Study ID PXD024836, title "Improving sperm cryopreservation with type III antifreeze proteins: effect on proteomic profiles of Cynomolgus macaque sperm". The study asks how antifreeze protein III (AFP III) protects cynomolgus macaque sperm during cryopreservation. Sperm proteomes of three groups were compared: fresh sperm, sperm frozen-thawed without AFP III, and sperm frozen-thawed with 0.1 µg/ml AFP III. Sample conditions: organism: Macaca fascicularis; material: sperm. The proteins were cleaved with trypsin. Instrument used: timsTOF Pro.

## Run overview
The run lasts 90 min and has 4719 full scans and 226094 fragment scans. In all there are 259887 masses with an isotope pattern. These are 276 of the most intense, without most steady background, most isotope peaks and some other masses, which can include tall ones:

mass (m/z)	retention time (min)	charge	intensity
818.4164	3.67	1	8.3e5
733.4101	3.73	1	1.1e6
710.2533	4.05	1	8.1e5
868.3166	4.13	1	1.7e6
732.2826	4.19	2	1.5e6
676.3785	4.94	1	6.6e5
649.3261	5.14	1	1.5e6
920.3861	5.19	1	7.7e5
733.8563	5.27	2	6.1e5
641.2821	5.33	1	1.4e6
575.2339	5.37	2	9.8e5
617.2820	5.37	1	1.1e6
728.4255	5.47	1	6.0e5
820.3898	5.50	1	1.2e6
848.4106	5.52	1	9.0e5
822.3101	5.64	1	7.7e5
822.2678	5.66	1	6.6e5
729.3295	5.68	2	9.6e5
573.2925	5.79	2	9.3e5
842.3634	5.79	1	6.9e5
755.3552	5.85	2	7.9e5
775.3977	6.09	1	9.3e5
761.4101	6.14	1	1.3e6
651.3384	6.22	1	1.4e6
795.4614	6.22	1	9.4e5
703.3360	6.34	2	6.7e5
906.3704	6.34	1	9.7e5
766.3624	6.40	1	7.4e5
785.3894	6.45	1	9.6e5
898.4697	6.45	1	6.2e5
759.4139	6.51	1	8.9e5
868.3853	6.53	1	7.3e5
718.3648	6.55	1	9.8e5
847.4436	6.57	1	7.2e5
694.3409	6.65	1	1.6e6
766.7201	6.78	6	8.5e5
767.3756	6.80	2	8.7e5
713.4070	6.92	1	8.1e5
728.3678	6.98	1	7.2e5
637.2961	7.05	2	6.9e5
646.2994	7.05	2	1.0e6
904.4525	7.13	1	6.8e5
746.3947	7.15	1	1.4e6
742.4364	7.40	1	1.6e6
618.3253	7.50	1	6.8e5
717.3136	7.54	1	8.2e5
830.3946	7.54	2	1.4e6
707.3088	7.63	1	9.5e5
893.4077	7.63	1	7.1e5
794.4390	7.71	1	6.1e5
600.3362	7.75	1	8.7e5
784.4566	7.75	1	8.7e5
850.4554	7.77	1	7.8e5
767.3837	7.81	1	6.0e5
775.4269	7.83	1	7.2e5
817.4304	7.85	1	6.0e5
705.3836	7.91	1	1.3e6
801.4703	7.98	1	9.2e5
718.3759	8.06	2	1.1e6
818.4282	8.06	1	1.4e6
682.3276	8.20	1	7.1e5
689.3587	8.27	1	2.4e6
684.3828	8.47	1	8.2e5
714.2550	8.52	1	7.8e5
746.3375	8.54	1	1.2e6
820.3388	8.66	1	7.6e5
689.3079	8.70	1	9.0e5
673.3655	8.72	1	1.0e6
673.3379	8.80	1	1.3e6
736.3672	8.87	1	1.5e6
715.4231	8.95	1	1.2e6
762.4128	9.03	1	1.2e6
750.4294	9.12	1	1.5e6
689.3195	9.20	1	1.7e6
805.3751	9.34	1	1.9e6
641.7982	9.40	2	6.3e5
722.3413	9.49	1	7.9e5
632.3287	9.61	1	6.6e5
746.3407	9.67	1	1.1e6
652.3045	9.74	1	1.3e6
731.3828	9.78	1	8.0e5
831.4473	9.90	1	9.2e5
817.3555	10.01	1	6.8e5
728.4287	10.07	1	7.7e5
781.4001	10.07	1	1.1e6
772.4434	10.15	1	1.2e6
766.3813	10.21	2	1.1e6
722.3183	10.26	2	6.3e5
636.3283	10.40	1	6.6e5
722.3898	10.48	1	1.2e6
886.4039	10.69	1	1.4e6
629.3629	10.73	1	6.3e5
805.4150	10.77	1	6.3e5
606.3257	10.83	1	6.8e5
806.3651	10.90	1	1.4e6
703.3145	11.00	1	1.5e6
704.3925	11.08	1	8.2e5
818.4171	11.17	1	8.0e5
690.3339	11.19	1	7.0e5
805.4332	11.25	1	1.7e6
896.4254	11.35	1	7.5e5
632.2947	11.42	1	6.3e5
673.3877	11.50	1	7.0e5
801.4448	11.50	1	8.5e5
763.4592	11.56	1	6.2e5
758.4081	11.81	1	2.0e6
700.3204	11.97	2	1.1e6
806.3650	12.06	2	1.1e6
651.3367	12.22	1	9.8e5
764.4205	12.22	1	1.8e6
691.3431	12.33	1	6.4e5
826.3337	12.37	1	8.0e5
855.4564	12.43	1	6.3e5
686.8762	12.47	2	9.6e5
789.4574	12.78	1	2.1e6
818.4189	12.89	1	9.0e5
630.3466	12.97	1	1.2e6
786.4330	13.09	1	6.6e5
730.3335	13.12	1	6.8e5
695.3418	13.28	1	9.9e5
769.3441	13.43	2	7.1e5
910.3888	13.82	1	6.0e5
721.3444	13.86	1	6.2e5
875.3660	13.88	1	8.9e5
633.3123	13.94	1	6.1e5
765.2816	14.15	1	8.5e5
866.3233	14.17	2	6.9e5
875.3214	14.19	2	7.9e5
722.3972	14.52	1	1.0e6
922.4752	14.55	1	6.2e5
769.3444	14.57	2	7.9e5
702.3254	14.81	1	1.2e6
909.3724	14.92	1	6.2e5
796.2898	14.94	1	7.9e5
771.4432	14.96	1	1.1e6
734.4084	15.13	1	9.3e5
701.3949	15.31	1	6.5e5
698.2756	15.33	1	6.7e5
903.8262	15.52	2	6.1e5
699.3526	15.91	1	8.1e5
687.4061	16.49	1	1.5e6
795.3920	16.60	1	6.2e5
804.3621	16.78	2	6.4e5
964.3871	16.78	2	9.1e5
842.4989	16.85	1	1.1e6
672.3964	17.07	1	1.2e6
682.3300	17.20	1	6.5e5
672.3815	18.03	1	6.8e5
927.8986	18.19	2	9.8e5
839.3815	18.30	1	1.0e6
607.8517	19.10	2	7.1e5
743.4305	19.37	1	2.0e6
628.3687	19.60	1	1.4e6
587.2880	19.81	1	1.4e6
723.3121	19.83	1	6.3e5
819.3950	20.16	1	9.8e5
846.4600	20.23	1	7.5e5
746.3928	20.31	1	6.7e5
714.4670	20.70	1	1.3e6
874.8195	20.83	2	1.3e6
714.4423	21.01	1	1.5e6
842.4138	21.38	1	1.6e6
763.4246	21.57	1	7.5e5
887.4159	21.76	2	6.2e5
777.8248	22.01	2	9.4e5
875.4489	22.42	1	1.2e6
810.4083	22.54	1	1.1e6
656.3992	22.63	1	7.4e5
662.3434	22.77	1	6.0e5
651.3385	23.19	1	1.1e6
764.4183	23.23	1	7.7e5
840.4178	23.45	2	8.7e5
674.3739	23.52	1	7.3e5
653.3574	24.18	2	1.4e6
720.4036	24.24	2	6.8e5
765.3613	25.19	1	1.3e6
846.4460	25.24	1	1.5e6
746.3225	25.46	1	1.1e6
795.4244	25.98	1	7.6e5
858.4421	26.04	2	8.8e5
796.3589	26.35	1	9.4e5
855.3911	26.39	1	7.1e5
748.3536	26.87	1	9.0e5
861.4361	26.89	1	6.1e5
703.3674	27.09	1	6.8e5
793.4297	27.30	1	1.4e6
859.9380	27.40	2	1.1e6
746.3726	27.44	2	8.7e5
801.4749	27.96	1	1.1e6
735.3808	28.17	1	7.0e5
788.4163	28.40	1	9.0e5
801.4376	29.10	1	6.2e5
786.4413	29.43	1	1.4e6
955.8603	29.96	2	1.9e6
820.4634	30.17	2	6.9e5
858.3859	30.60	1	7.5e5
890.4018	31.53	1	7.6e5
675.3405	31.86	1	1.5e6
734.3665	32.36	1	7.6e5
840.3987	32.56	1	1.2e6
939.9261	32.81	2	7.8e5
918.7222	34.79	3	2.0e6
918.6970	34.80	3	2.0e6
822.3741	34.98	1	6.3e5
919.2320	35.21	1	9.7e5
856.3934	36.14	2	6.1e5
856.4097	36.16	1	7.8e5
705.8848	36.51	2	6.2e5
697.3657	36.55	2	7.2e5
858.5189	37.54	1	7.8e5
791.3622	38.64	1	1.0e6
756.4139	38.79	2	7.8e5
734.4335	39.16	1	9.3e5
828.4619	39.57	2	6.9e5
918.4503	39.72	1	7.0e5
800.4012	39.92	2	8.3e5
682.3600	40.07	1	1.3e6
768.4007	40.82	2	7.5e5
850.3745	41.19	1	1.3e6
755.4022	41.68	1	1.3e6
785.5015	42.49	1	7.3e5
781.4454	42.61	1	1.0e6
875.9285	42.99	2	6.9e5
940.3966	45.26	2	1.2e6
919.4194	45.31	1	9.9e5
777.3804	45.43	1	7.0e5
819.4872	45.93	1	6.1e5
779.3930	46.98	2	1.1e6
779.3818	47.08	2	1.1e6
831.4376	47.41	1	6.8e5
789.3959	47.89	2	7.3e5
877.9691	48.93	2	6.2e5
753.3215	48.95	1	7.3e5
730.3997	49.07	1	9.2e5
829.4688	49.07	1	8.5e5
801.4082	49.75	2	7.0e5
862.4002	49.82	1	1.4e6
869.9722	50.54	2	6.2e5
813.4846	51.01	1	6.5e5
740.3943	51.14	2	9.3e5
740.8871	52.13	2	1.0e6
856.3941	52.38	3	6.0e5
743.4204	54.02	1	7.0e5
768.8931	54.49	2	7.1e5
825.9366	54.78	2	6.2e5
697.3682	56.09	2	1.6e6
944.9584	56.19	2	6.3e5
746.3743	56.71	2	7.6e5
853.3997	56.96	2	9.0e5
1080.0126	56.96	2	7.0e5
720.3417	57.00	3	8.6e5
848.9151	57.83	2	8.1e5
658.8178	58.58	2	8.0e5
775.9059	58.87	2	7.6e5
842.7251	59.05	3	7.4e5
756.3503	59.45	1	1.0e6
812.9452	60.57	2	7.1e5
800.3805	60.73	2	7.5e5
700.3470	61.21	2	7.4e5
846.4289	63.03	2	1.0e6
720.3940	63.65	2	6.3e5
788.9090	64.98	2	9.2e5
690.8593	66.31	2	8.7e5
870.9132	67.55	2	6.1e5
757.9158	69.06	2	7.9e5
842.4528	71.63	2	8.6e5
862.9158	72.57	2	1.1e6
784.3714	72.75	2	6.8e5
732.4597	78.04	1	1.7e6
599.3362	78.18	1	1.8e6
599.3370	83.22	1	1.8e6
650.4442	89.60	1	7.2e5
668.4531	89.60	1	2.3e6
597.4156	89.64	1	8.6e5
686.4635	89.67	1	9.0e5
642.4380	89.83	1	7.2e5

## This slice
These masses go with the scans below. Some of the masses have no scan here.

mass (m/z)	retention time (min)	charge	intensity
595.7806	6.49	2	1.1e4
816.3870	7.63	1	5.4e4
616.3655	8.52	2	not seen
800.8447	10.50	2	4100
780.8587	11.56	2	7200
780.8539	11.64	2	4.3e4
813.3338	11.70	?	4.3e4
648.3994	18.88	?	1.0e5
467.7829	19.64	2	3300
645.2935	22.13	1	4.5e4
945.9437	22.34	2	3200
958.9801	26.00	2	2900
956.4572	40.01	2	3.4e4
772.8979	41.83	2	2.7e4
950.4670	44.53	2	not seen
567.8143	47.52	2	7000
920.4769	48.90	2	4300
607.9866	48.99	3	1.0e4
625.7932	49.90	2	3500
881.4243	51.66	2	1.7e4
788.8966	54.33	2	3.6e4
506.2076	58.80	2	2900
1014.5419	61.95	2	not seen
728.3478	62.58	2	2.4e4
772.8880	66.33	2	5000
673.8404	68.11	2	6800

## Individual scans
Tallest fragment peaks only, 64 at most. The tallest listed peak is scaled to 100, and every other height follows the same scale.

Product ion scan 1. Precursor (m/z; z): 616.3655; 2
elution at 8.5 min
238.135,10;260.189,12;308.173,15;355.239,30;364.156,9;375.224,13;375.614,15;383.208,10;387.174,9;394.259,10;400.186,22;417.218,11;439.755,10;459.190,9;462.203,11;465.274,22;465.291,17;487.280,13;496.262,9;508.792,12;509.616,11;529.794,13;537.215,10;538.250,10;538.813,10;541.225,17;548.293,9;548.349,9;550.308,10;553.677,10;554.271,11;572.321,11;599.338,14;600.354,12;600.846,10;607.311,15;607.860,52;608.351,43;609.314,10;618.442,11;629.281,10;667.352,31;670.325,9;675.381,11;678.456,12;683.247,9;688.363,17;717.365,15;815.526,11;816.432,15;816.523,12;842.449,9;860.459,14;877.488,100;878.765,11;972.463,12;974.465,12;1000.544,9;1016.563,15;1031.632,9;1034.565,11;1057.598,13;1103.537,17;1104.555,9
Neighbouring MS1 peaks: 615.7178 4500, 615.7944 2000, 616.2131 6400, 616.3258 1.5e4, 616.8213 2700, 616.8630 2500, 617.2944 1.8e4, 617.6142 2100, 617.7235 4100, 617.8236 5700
Peptide call: VVRPILHNQR (99%)
Fragment assignments: y7+ = 877.488 | precursor-NH3++ = 607.860 | y5+ = 667.352 | b3+ = 355.239 | b8++ = 465.274 | y3-NH3+ = 400.186 | y8-NH3+ = 1016.563 | y7-NH3+ = 860.459 | b9+ = 1057.598 | y8-NH3++ = 508.792 | b6+ = 678.456 | y4+ = 554.271 | y3+ = 417.218 | b7+ = 815.526 | b5-NH3+ = 548.349

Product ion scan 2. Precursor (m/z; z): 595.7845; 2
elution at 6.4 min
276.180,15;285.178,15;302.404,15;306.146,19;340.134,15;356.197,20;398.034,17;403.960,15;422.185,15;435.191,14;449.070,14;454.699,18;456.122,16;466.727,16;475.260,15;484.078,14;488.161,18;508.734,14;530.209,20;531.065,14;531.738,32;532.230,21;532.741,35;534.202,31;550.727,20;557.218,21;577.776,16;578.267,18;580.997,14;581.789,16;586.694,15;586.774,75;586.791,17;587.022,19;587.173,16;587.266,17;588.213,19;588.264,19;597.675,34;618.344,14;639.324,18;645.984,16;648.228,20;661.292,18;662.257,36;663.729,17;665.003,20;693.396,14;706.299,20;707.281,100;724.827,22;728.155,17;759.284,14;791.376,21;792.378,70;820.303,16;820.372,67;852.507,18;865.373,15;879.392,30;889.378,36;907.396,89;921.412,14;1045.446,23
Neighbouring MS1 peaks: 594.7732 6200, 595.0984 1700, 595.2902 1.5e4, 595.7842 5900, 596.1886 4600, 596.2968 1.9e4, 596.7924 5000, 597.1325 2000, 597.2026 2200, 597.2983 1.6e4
Peptide call: RNEC(+57.02)FLSHK (90%)
Fragment assignments: b5+ = 707.281 | b7+ = 907.396 | a6+ = 792.378 | b6+ = 820.372 | y6+ = 791.376 | precursor-H2O++ = 586.791 | precursor-NH3++ = 587.266 | y8-H2O++ = 508.734

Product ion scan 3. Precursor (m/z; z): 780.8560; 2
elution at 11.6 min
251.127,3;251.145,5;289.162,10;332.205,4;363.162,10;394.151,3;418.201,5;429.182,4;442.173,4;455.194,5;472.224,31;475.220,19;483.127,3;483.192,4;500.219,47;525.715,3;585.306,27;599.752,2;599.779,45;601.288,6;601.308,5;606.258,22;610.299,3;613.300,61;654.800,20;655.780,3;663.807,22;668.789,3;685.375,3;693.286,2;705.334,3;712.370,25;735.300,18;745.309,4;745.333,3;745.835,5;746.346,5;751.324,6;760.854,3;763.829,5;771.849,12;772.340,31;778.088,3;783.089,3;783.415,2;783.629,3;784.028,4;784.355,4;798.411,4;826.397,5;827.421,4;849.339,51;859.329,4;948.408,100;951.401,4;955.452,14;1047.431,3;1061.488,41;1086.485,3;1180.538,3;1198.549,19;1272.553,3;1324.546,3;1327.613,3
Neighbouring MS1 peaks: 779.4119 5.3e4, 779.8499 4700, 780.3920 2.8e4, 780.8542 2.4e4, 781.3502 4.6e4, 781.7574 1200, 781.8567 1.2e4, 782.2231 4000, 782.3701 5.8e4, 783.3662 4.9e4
Peptide call: AYQHIVNEMGENR (99%)
Fragment assignments: y8+ = 948.408 | b5+ = 613.300 | y7+ = 849.339 | b4+ = 500.219 | y10++ = 599.779 | y9+ = 1061.488 | precursor-NH3++ = 772.340 | a4+ = 472.224 | a5+ = 585.306 | b6+ = 712.370 | y11++ = 663.807 | y5+ = 606.258 | y11-H2O++ = 654.800 | y4+ = 475.220 | y10+ = 1198.549 | y6+ = 735.300 | b8+ = 955.452 | precursor-H2O++ = 771.849 | y2+ = 289.162 | b3+ = 363.162 | y12++ iso1 = 745.835 | internal-HI = 251.145 | y3+ = 418.201 | internal-YQH = 429.182 | b4-NH3+ = 483.192 | b9+ = 1086.485 | y12++ = 745.333 | b11+ = 1272.553 | y10-H2O+ = 1180.538

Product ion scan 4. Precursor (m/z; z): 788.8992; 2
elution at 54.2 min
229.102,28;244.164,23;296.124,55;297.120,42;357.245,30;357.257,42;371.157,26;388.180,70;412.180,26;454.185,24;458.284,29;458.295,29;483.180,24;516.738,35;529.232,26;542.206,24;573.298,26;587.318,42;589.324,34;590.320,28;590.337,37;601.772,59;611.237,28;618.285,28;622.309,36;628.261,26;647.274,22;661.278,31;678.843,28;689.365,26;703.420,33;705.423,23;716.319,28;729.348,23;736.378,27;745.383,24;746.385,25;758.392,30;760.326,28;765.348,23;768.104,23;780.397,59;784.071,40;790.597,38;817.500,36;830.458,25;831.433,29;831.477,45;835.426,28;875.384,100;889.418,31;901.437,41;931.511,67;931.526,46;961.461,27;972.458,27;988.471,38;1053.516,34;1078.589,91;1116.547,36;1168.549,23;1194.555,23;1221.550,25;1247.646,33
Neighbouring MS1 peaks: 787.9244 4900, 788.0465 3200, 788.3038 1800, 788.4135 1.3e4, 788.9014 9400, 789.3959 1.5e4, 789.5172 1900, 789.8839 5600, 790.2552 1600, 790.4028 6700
Peptide call: SPEGQFTQLMTLPK (99%)
Fragment assignments: b8+ = 875.384 | y9+ = 1078.589 | precursor-NH3++ = 780.397 | b3-H2O+ = 296.124 | y8+ = 931.526 | b9+ = 988.471 | y3+ = 357.245 | y4+ = 458.295 | y13-H2O++ = 736.378 | internal-PEGQ = 412.180 | b6-H2O+ = 628.261 | b4+ = 371.157 | y13++ = 745.383 | y2+ = 244.164

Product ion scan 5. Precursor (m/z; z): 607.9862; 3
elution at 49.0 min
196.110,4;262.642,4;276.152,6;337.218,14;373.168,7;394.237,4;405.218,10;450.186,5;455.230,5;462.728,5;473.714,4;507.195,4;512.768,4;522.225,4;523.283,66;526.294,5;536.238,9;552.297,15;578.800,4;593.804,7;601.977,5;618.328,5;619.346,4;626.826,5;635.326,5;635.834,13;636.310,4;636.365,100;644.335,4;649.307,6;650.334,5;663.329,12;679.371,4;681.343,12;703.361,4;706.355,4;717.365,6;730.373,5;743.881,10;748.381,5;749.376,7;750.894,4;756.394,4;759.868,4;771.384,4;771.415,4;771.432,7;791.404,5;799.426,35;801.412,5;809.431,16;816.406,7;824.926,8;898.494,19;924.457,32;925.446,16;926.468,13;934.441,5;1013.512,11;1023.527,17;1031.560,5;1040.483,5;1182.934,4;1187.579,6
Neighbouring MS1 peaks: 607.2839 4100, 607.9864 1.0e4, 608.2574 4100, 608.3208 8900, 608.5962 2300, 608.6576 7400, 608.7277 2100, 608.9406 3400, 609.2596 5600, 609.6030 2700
Peptide call: QLLGE(-18.01)LYVDKEYLEK (85%); alternatively other (15%)
Fragment assignments: b6+ = 636.365 | b5+ = 523.283 | b7+ = 799.426 | y7+ = 924.457 | b8+ = 898.494 | y8+ = 1023.527 | y6+ = 809.431 | y4+ = 552.297 | b3-H2O+ = 337.218 | b11++ = 635.834 | y5+ = 681.343 | y5-H2O+ = 663.329 | b9+ = 1013.512 | y6++ = 405.218 | a7+ = 771.432 | y9++ = 593.804 | internal-DKE = 373.168 | b12++ = 717.365 | y2+ = 276.152 | b11-H2O++ = 626.826 | y7++ = 462.728 | precursor-H2O+++ = 601.977 | y10++ = 650.334 | b4-H2O+ = 394.237 | b6-NH3+ = 619.346

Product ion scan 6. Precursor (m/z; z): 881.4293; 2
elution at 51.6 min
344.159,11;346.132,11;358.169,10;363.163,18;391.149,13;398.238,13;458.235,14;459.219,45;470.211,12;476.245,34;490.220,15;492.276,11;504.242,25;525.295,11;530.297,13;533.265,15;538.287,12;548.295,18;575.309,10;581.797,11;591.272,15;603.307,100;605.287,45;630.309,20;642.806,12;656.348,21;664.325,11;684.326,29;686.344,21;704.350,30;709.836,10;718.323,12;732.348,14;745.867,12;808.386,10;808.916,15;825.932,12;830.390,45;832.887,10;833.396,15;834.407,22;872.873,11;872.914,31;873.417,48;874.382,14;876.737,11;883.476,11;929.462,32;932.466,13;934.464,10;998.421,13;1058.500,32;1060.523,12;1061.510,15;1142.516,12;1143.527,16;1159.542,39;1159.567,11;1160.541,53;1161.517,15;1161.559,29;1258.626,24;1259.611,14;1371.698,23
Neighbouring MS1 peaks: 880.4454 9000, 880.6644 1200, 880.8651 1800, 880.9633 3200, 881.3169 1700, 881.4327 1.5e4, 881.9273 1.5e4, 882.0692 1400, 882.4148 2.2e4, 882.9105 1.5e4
Peptide call: GADFLVTEVENGGS(-18.01)LGSK (15%); alternatively GADFLVTEVENGGSLGS(-18.01)K (15%); alternatively other (70%)
These differ only in where the modification sits.
Fragment assignments for the leading candidate: b6+ = 603.307 | precursor-NH3++ iso1 = 873.417 | y9+ = 830.390 | a5+ = 476.245 | y11+ = 1058.500 | y10+ = 929.462 | precursor-NH3++ = 872.914 | b7+ = 704.350 | y8-NH3+ = 684.326 | b5+ = 504.242 | y13+ = 1258.626 | y14+ = 1371.698 | b7-H2O+ = 686.344 | y12-NH3+ iso1 = 1143.527 | b8+ = 833.396 | b10+ = 1061.510 | b9+ = 932.466 | y6+ = 530.297 | y12-NH3+ = 1142.516 | y12+ = 1159.567 | y16-H2O++ = 808.386

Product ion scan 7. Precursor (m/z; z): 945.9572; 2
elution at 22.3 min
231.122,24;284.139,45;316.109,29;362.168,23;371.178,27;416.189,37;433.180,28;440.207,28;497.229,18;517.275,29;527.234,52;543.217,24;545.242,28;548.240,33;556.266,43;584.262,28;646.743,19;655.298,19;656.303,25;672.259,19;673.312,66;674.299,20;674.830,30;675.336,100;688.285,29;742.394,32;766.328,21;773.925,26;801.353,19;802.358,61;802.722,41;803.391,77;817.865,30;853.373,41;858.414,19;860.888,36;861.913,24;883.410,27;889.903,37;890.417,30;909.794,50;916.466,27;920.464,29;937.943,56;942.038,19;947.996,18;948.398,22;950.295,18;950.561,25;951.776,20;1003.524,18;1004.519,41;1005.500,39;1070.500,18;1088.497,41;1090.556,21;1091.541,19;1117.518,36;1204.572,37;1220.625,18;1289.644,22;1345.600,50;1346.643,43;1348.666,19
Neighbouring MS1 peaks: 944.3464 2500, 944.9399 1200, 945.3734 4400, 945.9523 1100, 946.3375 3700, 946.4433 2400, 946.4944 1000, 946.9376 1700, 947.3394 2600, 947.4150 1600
Peptide call: IGSASEGAQSSLQEVYHK (75%); alternatively other (25%)
Fragment assignments: y5+ = 675.336 | y6+ = 803.391 | b8+ = 673.312 | b6-H2O+ = 527.234 | b14+ = 1345.600 | y12+ = 1346.643 | b12+ = 1088.497 | b7-H2O+ = 584.262 | y11+ = 1289.644 | y9+ = 1090.556 | b8-H2O+ = 655.298 | y8+ = 1003.524 | b12-H2O+ = 1070.500

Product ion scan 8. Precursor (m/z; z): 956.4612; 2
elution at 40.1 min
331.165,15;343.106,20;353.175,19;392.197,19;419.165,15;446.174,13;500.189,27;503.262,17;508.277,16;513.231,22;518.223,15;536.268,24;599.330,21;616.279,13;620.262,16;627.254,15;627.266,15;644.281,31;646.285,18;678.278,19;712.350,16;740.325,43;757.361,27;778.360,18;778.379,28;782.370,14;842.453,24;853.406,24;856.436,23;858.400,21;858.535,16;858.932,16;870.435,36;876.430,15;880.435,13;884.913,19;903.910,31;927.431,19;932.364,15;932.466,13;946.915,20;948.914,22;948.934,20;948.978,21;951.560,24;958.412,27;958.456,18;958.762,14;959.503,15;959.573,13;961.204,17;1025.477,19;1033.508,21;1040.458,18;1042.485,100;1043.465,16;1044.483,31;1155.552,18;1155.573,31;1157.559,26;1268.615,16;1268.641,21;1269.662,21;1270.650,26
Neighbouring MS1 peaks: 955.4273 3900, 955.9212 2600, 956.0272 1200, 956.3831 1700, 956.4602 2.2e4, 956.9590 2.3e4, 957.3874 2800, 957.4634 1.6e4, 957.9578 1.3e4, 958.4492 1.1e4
Peptide call: ANQC(+57.02)AVLIYTSGTTGMPK (90%)
Fragment assignments: y10+ = 1042.485 | b8+ = 870.435 | b6+ = 644.281 | y11+ = 1155.573 | y8+ = 778.379 | b7+ = 757.361 | a8+ = 842.453 | y10-NH3++ = 513.231 | y12+ = 1268.641 | b9+ = 1033.508 | y10-NH3+ = 1025.477 | b6-NH3+ = 627.254

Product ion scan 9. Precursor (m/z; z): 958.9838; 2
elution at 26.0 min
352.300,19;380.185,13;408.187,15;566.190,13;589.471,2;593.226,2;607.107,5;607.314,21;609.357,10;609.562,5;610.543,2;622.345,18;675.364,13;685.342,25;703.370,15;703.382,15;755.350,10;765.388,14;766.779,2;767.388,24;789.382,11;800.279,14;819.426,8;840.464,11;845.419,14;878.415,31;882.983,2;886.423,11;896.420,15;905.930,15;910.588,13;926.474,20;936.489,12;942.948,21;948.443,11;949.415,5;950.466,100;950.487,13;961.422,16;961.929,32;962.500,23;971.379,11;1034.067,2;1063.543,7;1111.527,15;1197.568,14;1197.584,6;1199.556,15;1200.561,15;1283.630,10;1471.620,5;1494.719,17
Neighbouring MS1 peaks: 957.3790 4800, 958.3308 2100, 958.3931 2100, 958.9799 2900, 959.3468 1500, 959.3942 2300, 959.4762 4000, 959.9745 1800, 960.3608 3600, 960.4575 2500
Peptide call: QVLEHLSQQSESQYLK (90%)
Fragment assignments: precursor-NH3++ = 950.466 | y6+ = 767.388 | b5+ = 607.314 | b13+ = 1494.719 | b6-NH3+ = 703.370 | y14++ = 845.419 | y10+ = 1197.568 | b9+ = 1063.543

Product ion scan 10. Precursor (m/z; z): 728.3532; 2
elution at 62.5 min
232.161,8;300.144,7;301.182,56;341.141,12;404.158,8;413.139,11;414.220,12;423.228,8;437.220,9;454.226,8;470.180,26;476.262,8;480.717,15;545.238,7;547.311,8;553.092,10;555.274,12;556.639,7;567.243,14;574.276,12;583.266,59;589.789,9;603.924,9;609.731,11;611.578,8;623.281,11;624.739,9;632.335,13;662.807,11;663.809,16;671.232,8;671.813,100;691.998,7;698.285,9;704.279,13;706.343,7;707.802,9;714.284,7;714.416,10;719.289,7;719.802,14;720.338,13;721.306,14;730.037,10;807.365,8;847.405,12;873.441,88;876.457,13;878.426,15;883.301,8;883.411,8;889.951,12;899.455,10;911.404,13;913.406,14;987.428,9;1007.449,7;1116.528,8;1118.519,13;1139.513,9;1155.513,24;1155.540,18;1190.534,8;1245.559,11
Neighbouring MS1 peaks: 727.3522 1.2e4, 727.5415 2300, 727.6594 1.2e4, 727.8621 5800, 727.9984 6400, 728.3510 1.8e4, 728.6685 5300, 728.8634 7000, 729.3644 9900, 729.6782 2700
Peptide call: LPENEPGSSIMPGK (99%)
Fragment assignments: y13++ = 671.813 | y9+ = 873.441 | b5+ = 583.266 | y3+ = 301.182 | internal-PENE = 470.180 | b11+ = 1155.540 | y6+ = 632.335 | b9+ = 911.404 | internal-PEN = 341.141 | a5+ = 555.274 | y12+ = 1245.559 | y12++ = 623.281 | y13-H2O++ = 662.807 | y9++ = 437.220 | a9+ = 883.411 | y11+ = 1116.528 | b4+ = 454.226 | b10-NH3+ = 1007.449

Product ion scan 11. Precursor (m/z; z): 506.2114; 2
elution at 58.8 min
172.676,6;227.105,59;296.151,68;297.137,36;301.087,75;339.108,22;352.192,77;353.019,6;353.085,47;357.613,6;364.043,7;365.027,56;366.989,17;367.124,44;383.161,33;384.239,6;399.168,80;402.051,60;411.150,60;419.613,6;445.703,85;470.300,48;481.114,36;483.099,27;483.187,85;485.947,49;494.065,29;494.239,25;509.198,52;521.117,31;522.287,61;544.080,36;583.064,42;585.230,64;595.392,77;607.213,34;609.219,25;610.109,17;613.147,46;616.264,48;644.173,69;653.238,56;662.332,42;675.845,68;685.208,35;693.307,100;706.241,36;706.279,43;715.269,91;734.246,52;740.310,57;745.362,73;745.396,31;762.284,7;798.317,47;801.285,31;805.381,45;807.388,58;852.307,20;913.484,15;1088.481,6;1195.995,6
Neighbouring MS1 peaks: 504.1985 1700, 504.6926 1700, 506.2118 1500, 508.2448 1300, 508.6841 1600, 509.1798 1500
Peptide call: unknown

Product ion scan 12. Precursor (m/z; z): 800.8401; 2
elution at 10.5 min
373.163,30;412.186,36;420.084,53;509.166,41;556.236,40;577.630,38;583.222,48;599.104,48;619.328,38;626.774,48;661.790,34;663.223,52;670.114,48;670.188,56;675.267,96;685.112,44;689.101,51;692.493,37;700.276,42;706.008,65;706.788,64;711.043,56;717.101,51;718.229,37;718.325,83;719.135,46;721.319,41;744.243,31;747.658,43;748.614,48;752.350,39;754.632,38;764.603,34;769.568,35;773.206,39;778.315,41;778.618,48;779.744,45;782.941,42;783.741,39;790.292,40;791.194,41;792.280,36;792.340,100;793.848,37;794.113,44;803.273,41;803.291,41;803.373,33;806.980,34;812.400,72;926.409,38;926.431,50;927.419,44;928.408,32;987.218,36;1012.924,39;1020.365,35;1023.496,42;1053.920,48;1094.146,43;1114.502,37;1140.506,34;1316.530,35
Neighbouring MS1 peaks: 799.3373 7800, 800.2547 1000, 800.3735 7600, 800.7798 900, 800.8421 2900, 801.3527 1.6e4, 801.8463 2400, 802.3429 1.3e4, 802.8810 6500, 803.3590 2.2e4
Peptide call: QRPQATEDPDNC(+57.02)LG (75%); alternatively other (25%)
Fragment assignments: precursor-NH3++ = 792.340 | y6+ = 675.267 | b12++ = 706.788 | b8+ = 926.431 | b11++ = 626.774 | y7+ = 790.292 | y9+ = 1020.365 | y12+ = 1316.530

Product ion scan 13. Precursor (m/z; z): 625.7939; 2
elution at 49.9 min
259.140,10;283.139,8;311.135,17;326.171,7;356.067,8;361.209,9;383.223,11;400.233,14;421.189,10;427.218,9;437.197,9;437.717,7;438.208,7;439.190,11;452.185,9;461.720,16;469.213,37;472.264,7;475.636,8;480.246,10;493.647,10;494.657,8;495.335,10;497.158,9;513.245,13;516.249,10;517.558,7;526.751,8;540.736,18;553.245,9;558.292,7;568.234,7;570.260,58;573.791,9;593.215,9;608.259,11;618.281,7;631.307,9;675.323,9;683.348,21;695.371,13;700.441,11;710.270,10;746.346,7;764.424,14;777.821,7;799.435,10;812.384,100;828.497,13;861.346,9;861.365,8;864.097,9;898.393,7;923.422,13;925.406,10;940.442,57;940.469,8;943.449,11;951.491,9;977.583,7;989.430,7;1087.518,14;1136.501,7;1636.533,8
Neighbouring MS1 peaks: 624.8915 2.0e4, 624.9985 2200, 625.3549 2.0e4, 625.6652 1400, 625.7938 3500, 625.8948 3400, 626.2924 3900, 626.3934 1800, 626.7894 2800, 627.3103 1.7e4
Peptide call: YFQELTMYR (99%)
Fragment assignments: y6+ = 812.384 | y4+ = 570.260 | y3+ = 469.213 | y5+ = 683.348 | b2+ = 311.135 | y7-H2O++ = 461.720 | y8+ = 1087.518 | y7-NH3+ = 923.422 | b3+ = 439.190 | b3-H2O+ = 421.189 | y4-NH3+ = 553.245 | y3-NH3+ = 452.185 | y7+ = 940.469 | a2+ = 283.139 | b4+ = 568.234

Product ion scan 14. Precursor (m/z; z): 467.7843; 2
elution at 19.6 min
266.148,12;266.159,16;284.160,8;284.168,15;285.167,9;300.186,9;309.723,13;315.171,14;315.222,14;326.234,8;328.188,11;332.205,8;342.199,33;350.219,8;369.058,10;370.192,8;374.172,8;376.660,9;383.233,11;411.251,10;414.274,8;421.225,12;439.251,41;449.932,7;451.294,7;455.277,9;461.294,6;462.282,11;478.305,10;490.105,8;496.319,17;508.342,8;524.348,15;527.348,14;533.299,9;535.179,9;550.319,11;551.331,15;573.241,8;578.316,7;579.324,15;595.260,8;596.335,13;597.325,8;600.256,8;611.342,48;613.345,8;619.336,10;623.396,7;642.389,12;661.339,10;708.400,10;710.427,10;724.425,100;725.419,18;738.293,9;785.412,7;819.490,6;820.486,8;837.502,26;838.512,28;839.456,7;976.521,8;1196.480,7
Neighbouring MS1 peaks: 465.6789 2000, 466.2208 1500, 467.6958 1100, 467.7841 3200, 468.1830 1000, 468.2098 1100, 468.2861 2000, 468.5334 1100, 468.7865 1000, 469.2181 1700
Peptide call: PIIDLVHK (99%)
Fragment assignments: y6+ = 724.425 | y5+ = 611.342 | b4+ = 439.251 | internal-IID = 342.199 | y7+ iso1 = 838.512 | y7+ = 837.502 | y4+ = 496.319 | y2-H2O+ = 266.159 | y2+ = 284.168 | y3+ = 383.233 | y4-H2O+ = 478.305 | internal-IIDL = 455.277 | y7-NH3+ = 820.486 | y7-H2O+ = 819.490

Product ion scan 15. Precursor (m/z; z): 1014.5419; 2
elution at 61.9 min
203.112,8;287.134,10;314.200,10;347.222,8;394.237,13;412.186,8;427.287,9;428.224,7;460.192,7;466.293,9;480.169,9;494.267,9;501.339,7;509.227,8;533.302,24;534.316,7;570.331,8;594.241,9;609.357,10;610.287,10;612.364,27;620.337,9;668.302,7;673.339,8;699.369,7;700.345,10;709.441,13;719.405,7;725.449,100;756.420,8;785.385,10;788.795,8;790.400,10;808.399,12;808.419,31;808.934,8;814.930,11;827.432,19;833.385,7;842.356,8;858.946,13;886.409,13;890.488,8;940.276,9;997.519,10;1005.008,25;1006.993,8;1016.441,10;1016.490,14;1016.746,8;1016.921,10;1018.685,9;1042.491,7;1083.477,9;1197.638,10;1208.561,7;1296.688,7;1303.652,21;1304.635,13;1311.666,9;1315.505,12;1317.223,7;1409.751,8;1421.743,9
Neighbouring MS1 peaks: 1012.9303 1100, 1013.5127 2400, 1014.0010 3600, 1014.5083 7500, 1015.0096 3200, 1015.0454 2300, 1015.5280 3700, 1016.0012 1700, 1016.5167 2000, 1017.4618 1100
Peptide call: LLVTGQIPTEEQVSWLSK (90%)
Fragment assignments: b7+ = 725.449 | b6+ = 612.364 | y4+ = 533.302 | y11+ = 1303.652 | internal-TGQ = 287.134 | y12-NH3++ = 700.345 | b4+ = 427.287 | b5-H2O+ = 466.293 | y5+ = 620.337 | y3+ = 347.222 | y6+ = 719.405

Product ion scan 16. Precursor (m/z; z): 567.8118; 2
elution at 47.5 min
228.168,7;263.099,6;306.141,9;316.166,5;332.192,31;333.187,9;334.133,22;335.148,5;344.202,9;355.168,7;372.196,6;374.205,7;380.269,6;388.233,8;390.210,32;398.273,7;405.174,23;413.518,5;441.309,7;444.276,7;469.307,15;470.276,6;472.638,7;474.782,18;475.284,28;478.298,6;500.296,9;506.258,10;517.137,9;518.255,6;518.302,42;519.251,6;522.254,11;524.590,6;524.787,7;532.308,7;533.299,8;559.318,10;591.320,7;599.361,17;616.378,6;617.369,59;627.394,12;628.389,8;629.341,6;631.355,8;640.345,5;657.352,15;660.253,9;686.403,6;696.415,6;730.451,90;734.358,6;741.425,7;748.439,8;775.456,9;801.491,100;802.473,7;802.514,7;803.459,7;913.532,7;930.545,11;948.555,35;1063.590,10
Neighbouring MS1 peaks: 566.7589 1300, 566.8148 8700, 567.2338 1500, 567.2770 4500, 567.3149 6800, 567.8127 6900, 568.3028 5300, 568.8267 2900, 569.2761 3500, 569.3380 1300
Peptide call: ADFALVKGWK (99%)
Fragment assignments: y7+ = 801.491 | y6+ = 730.451 | y5+ = 617.369 | y4+ = 518.302 | y8+ = 948.555 | y3+ = 390.210 | internal-FAL = 332.192 | b4+ = 405.174 | b3+ = 334.133 | y8++ = 474.782 | y9+ = 1063.590 | y4-H2O+ = 500.296 | y2+ = 333.187 | a3+ = 306.141 | internal-VK = 228.168 | internal-LVKG = 398.273 | b5+ = 518.255 | internal-DF = 263.099 | y3-H2O+ = 372.196 | y2-NH3+ = 316.166

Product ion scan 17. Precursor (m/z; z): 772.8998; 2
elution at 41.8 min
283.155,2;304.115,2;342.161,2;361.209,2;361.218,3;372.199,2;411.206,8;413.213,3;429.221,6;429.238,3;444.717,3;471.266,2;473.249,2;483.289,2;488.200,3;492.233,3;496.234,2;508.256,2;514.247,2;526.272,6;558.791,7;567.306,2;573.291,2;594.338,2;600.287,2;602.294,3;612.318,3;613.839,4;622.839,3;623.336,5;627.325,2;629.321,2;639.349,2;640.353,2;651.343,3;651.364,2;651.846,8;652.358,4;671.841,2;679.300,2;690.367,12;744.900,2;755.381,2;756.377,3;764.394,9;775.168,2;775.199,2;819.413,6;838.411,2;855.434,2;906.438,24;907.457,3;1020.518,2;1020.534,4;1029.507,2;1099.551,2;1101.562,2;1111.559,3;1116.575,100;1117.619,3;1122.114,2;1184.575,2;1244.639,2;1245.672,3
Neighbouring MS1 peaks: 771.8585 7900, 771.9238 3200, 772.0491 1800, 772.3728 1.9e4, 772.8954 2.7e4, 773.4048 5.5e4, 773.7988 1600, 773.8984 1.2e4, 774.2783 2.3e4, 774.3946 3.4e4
Peptide call: GWGKPISESLESVR (99%)
Fragment assignments: y10+ = 1116.575 | y8+ = 906.438 | y6+ = 690.367 | precursor-NH3++ = 764.394 | b4-H2O+ = 411.206 | y10++ = 558.791 | b5+ = 526.272 | y7+ = 819.413 | b4+ = 429.221 | y11-H2O++ = 613.839 | y11++ = 622.839 | y8-H2O++ = 444.717 | y3+ = 361.218 | internal-PISES = 514.247 | b8+ = 855.434 | b6+ = 639.349 | b8-NH3+ = 838.411 | b5-H2O+ = 508.256 | internal-PISESL = 627.325 | y10-NH3+ = 1099.551 | y12++ = 651.364 | b11+ = 1184.575 | internal-WGK = 372.199

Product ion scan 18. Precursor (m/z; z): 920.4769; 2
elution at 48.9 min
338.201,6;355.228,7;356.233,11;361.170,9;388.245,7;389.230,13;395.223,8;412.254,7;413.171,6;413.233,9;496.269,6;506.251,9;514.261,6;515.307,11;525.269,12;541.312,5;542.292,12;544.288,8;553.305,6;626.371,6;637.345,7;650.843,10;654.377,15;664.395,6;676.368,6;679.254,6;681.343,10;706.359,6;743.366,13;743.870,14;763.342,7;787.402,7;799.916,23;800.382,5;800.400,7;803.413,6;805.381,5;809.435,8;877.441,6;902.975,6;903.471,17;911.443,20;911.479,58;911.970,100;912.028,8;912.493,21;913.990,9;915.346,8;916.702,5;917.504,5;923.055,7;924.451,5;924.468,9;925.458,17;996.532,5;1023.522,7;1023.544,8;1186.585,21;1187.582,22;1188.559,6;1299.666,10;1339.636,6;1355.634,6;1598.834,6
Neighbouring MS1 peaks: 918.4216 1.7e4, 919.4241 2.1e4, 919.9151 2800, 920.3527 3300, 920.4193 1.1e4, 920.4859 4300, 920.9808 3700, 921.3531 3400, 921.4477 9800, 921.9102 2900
Relative to scan 5, this peptide measures about 18.00 Da heavier. Shared peaks include that scan's y5+, y6+, y7+ and y8+. Moved by the same mass: scan 5's b6+ to 654.377.
Peptide call: QLLGELYVDKEYLEK (99%)
Fragment assignments: precursor-NH3++ = 911.970 | precursor-H2O++ = 911.479 | y13++ = 799.916 | y9+ iso1 = 1187.582 | y9+ = 1186.585 | b6+ = 654.377 | y12++ iso1 = 743.870 | y3+ = 389.230 | y12++ = 743.366 | y5+ = 681.343 | y10+ = 1299.666 | y7+ = 924.468 | y6+ = 809.435 | y8+ = 1023.544 | b4-NH3+ = 395.223 | b4+ = 412.254 | b7-NH3+ = 800.400 | b3+ = 355.228 | b6-NH3+ = 637.345 | y11-NH3++ = 706.359 | y13+ = 1598.834 | b3-NH3+ = 338.201

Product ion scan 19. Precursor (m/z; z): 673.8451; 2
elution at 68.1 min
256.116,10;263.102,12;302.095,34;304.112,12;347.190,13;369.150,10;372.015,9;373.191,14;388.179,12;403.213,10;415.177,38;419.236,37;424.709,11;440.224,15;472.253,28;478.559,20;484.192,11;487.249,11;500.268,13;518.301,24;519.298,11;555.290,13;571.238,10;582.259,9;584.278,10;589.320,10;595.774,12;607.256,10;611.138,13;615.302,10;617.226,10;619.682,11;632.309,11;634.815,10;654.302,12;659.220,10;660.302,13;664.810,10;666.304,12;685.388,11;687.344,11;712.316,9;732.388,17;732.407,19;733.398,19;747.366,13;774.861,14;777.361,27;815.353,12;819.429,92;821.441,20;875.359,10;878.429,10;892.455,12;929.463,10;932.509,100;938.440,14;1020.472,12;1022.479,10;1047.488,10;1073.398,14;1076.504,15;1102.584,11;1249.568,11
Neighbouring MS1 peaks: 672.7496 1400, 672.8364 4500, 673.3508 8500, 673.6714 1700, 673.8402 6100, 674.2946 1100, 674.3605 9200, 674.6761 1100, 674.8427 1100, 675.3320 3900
Peptide call: DEGLLSDVVPFR (99%)
Fragment assignments: y8+ = 932.509 | y7+ = 819.429 | b4+ = 415.177 | y3+ = 419.236 | b3+ = 302.095 | y4+ = 518.301 | y6+ = 732.407 | b6+ = 615.302 | b7-H2O+ = 712.316

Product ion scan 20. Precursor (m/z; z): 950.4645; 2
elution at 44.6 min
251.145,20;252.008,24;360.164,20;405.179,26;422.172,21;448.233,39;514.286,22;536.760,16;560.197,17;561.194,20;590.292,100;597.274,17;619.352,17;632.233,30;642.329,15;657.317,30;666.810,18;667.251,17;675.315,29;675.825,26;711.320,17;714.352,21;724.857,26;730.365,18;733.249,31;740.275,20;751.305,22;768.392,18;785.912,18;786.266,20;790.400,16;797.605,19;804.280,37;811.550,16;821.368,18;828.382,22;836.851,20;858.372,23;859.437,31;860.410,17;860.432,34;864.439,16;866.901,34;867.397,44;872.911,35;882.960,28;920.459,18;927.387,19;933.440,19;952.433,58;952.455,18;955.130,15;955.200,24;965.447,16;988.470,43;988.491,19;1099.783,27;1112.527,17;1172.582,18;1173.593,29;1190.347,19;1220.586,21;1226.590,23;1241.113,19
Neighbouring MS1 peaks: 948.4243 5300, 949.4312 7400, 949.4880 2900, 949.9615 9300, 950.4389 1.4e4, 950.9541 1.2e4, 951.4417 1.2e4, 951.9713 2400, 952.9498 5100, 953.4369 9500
Peptide call: (-17.03)-QVLEHLSQQSESQYLK (50%); alternatively RQALEEANAELAEAQEK (5%); alternatively other (45%)
More than one sequence is compatible with the scan.
Fragment assignments for the leading candidate: b5+ = 590.292 | b12++ = 675.315 | b12-NH3++ = 666.810 | b7+ = 790.400 | y8-NH3+ = 965.447

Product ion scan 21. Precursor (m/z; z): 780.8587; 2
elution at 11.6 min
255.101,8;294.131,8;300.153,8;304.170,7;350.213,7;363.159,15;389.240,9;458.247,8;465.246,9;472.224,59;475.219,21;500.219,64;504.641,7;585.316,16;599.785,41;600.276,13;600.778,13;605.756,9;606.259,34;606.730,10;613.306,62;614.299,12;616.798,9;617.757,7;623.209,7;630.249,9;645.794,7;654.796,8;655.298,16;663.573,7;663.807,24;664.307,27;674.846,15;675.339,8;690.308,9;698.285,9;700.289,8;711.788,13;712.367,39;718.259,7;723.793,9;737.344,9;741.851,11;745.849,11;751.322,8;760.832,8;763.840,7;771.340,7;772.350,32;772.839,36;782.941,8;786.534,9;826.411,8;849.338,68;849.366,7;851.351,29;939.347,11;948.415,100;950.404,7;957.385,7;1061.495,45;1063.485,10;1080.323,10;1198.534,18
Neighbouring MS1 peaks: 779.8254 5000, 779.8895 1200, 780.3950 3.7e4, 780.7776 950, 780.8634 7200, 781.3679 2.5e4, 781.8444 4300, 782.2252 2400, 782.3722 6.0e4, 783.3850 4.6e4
Same precursor as scan 3 and at about the same time. Shared peaks include that scan's y4+, y5+, y7+, y8+, y9+, y10+, y10++ and y11++.
Peptide call: AYQHIVNEMGENR (99%)
Fragment assignments: y8+ = 948.415 | y7+ = 849.338 | b4+ = 500.219 | b5+ = 613.306 | a4+ = 472.224 | y9+ = 1061.495 | y10++ = 599.785 | b6+ = 712.367 | y5+ = 606.259 | precursor-NH3++ = 772.350 | y11++ iso1 = 664.307 | y11++ = 663.807 | y4+ = 475.219 | y10+ = 1198.534 | y11-NH3++ = 655.298 | b3+ = 363.159 | y11-H2O++ = 654.796 | b7+ = 826.411 | internal-HIV = 350.213

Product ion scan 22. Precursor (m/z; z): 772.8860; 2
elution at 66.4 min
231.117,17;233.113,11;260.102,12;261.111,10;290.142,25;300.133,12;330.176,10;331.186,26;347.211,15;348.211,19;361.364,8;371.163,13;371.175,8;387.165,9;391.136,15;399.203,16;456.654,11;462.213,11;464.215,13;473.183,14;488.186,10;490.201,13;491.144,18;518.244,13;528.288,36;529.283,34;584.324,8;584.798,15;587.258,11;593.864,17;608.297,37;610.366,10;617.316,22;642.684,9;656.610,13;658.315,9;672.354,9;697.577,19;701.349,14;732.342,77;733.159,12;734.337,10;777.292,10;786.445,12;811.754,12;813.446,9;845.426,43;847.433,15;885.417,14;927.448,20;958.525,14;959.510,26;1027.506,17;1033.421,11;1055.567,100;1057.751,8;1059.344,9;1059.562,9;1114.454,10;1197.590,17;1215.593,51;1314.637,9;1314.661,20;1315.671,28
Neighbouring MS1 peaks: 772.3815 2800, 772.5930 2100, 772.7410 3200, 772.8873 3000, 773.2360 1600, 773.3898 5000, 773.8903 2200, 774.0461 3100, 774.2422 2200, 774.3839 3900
Peptide call: MVVC(+57.02)PLIDVIDDR (99%)
Fragment assignments: y9+ = 1055.567 | y6+ = 732.342 | y10+ = 1215.593 | y7+ = 845.426 | y10++ = 608.297 | y9++ = 528.288 | y11+ iso1 = 1315.671 | y2+ = 290.142 | y5+ = 617.316 | y11+ = 1314.661 | b2+ = 231.117 | y10-H2O+ = 1197.590 | b9+ = 1027.506 | y8+ = 958.525 | y4+ = 518.244 | internal-VC(+57.02) = 260.102 | b5+ = 587.258 | b3+ = 330.176 | y3-H2O+ = 387.165 | b7+ = 813.446

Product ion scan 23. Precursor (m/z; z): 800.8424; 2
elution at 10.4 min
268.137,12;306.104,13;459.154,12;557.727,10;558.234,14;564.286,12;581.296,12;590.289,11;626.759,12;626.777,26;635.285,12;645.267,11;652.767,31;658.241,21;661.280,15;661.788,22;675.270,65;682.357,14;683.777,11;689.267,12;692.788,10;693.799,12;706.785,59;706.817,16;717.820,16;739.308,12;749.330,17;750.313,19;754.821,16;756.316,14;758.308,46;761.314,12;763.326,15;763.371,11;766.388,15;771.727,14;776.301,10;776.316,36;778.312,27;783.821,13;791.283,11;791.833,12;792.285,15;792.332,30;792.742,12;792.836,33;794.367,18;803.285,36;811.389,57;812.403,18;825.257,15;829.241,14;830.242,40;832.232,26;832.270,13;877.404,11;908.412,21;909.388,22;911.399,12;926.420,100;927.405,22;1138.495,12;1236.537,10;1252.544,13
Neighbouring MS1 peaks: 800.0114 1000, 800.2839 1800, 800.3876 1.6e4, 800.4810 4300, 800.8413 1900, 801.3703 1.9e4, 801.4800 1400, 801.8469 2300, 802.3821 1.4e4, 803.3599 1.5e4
Peptide call: QRPQATEDPDNC(+57.02)LG (90%)
Fragment assignments: b8+ = 926.420 | y6+ = 675.270 | b12++ = 706.785 | b7+ = 811.389 | precursor-NH3++ iso1 = 792.836 | precursor-NH3++ = 792.332 | b11++ = 626.777 | b8-NH3+ = 909.388 | y6-NH3+ = 658.241 | b8-H2O+ = 908.412 | b7-NH3+ = 794.367 | b13-NH3++ = 754.821 | b13++ = 763.326 | b6+ = 682.357 | b11+ = 1252.544 | precursor-H2O++ = 791.833 | b2-NH3+ = 268.137 | b5-NH3+ = 564.286 | b10+ = 1138.495

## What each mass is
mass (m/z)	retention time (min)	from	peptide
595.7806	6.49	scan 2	RNEC(+57.02)FLSHK
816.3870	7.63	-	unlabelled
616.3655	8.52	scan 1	VVRPILHNQR
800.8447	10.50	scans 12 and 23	QRPQATEDPDNC(+57.02)LG
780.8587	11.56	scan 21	AYQHIVNEMGENR
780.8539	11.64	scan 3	AYQHIVNEMGENR
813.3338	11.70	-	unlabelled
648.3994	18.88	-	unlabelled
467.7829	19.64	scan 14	PIIDLVHK
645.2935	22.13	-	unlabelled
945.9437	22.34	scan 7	IGSASEGAQSSLQEVYHK (uncertain)
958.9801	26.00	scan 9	QVLEHLSQQSESQYLK
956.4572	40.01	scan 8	ANQC(+57.02)AVLIYTSGTTGMPK
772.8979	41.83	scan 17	GWGKPISESLESVR
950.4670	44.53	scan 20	(-17.03)-QVLEHLSQQSESQYLK (only a guess)
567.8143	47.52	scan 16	ADFALVKGWK
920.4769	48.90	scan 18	QLLGELYVDKEYLEK
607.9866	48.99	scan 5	QLLGE(-18.01)LYVDKEYLEK
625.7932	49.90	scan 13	YFQELTMYR
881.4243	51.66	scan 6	GADFLVTEVENGGS(-18.01)LGSK (only a guess)
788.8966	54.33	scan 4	SPEGQFTQLMTLPK
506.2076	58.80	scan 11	unlabelled
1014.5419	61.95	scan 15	LLVTGQIPTEEQVSWLSK
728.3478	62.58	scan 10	LPENEPGSSIMPGK
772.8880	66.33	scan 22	MVVC(+57.02)PLIDVIDDR
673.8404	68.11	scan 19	DEGLLSDVVPFR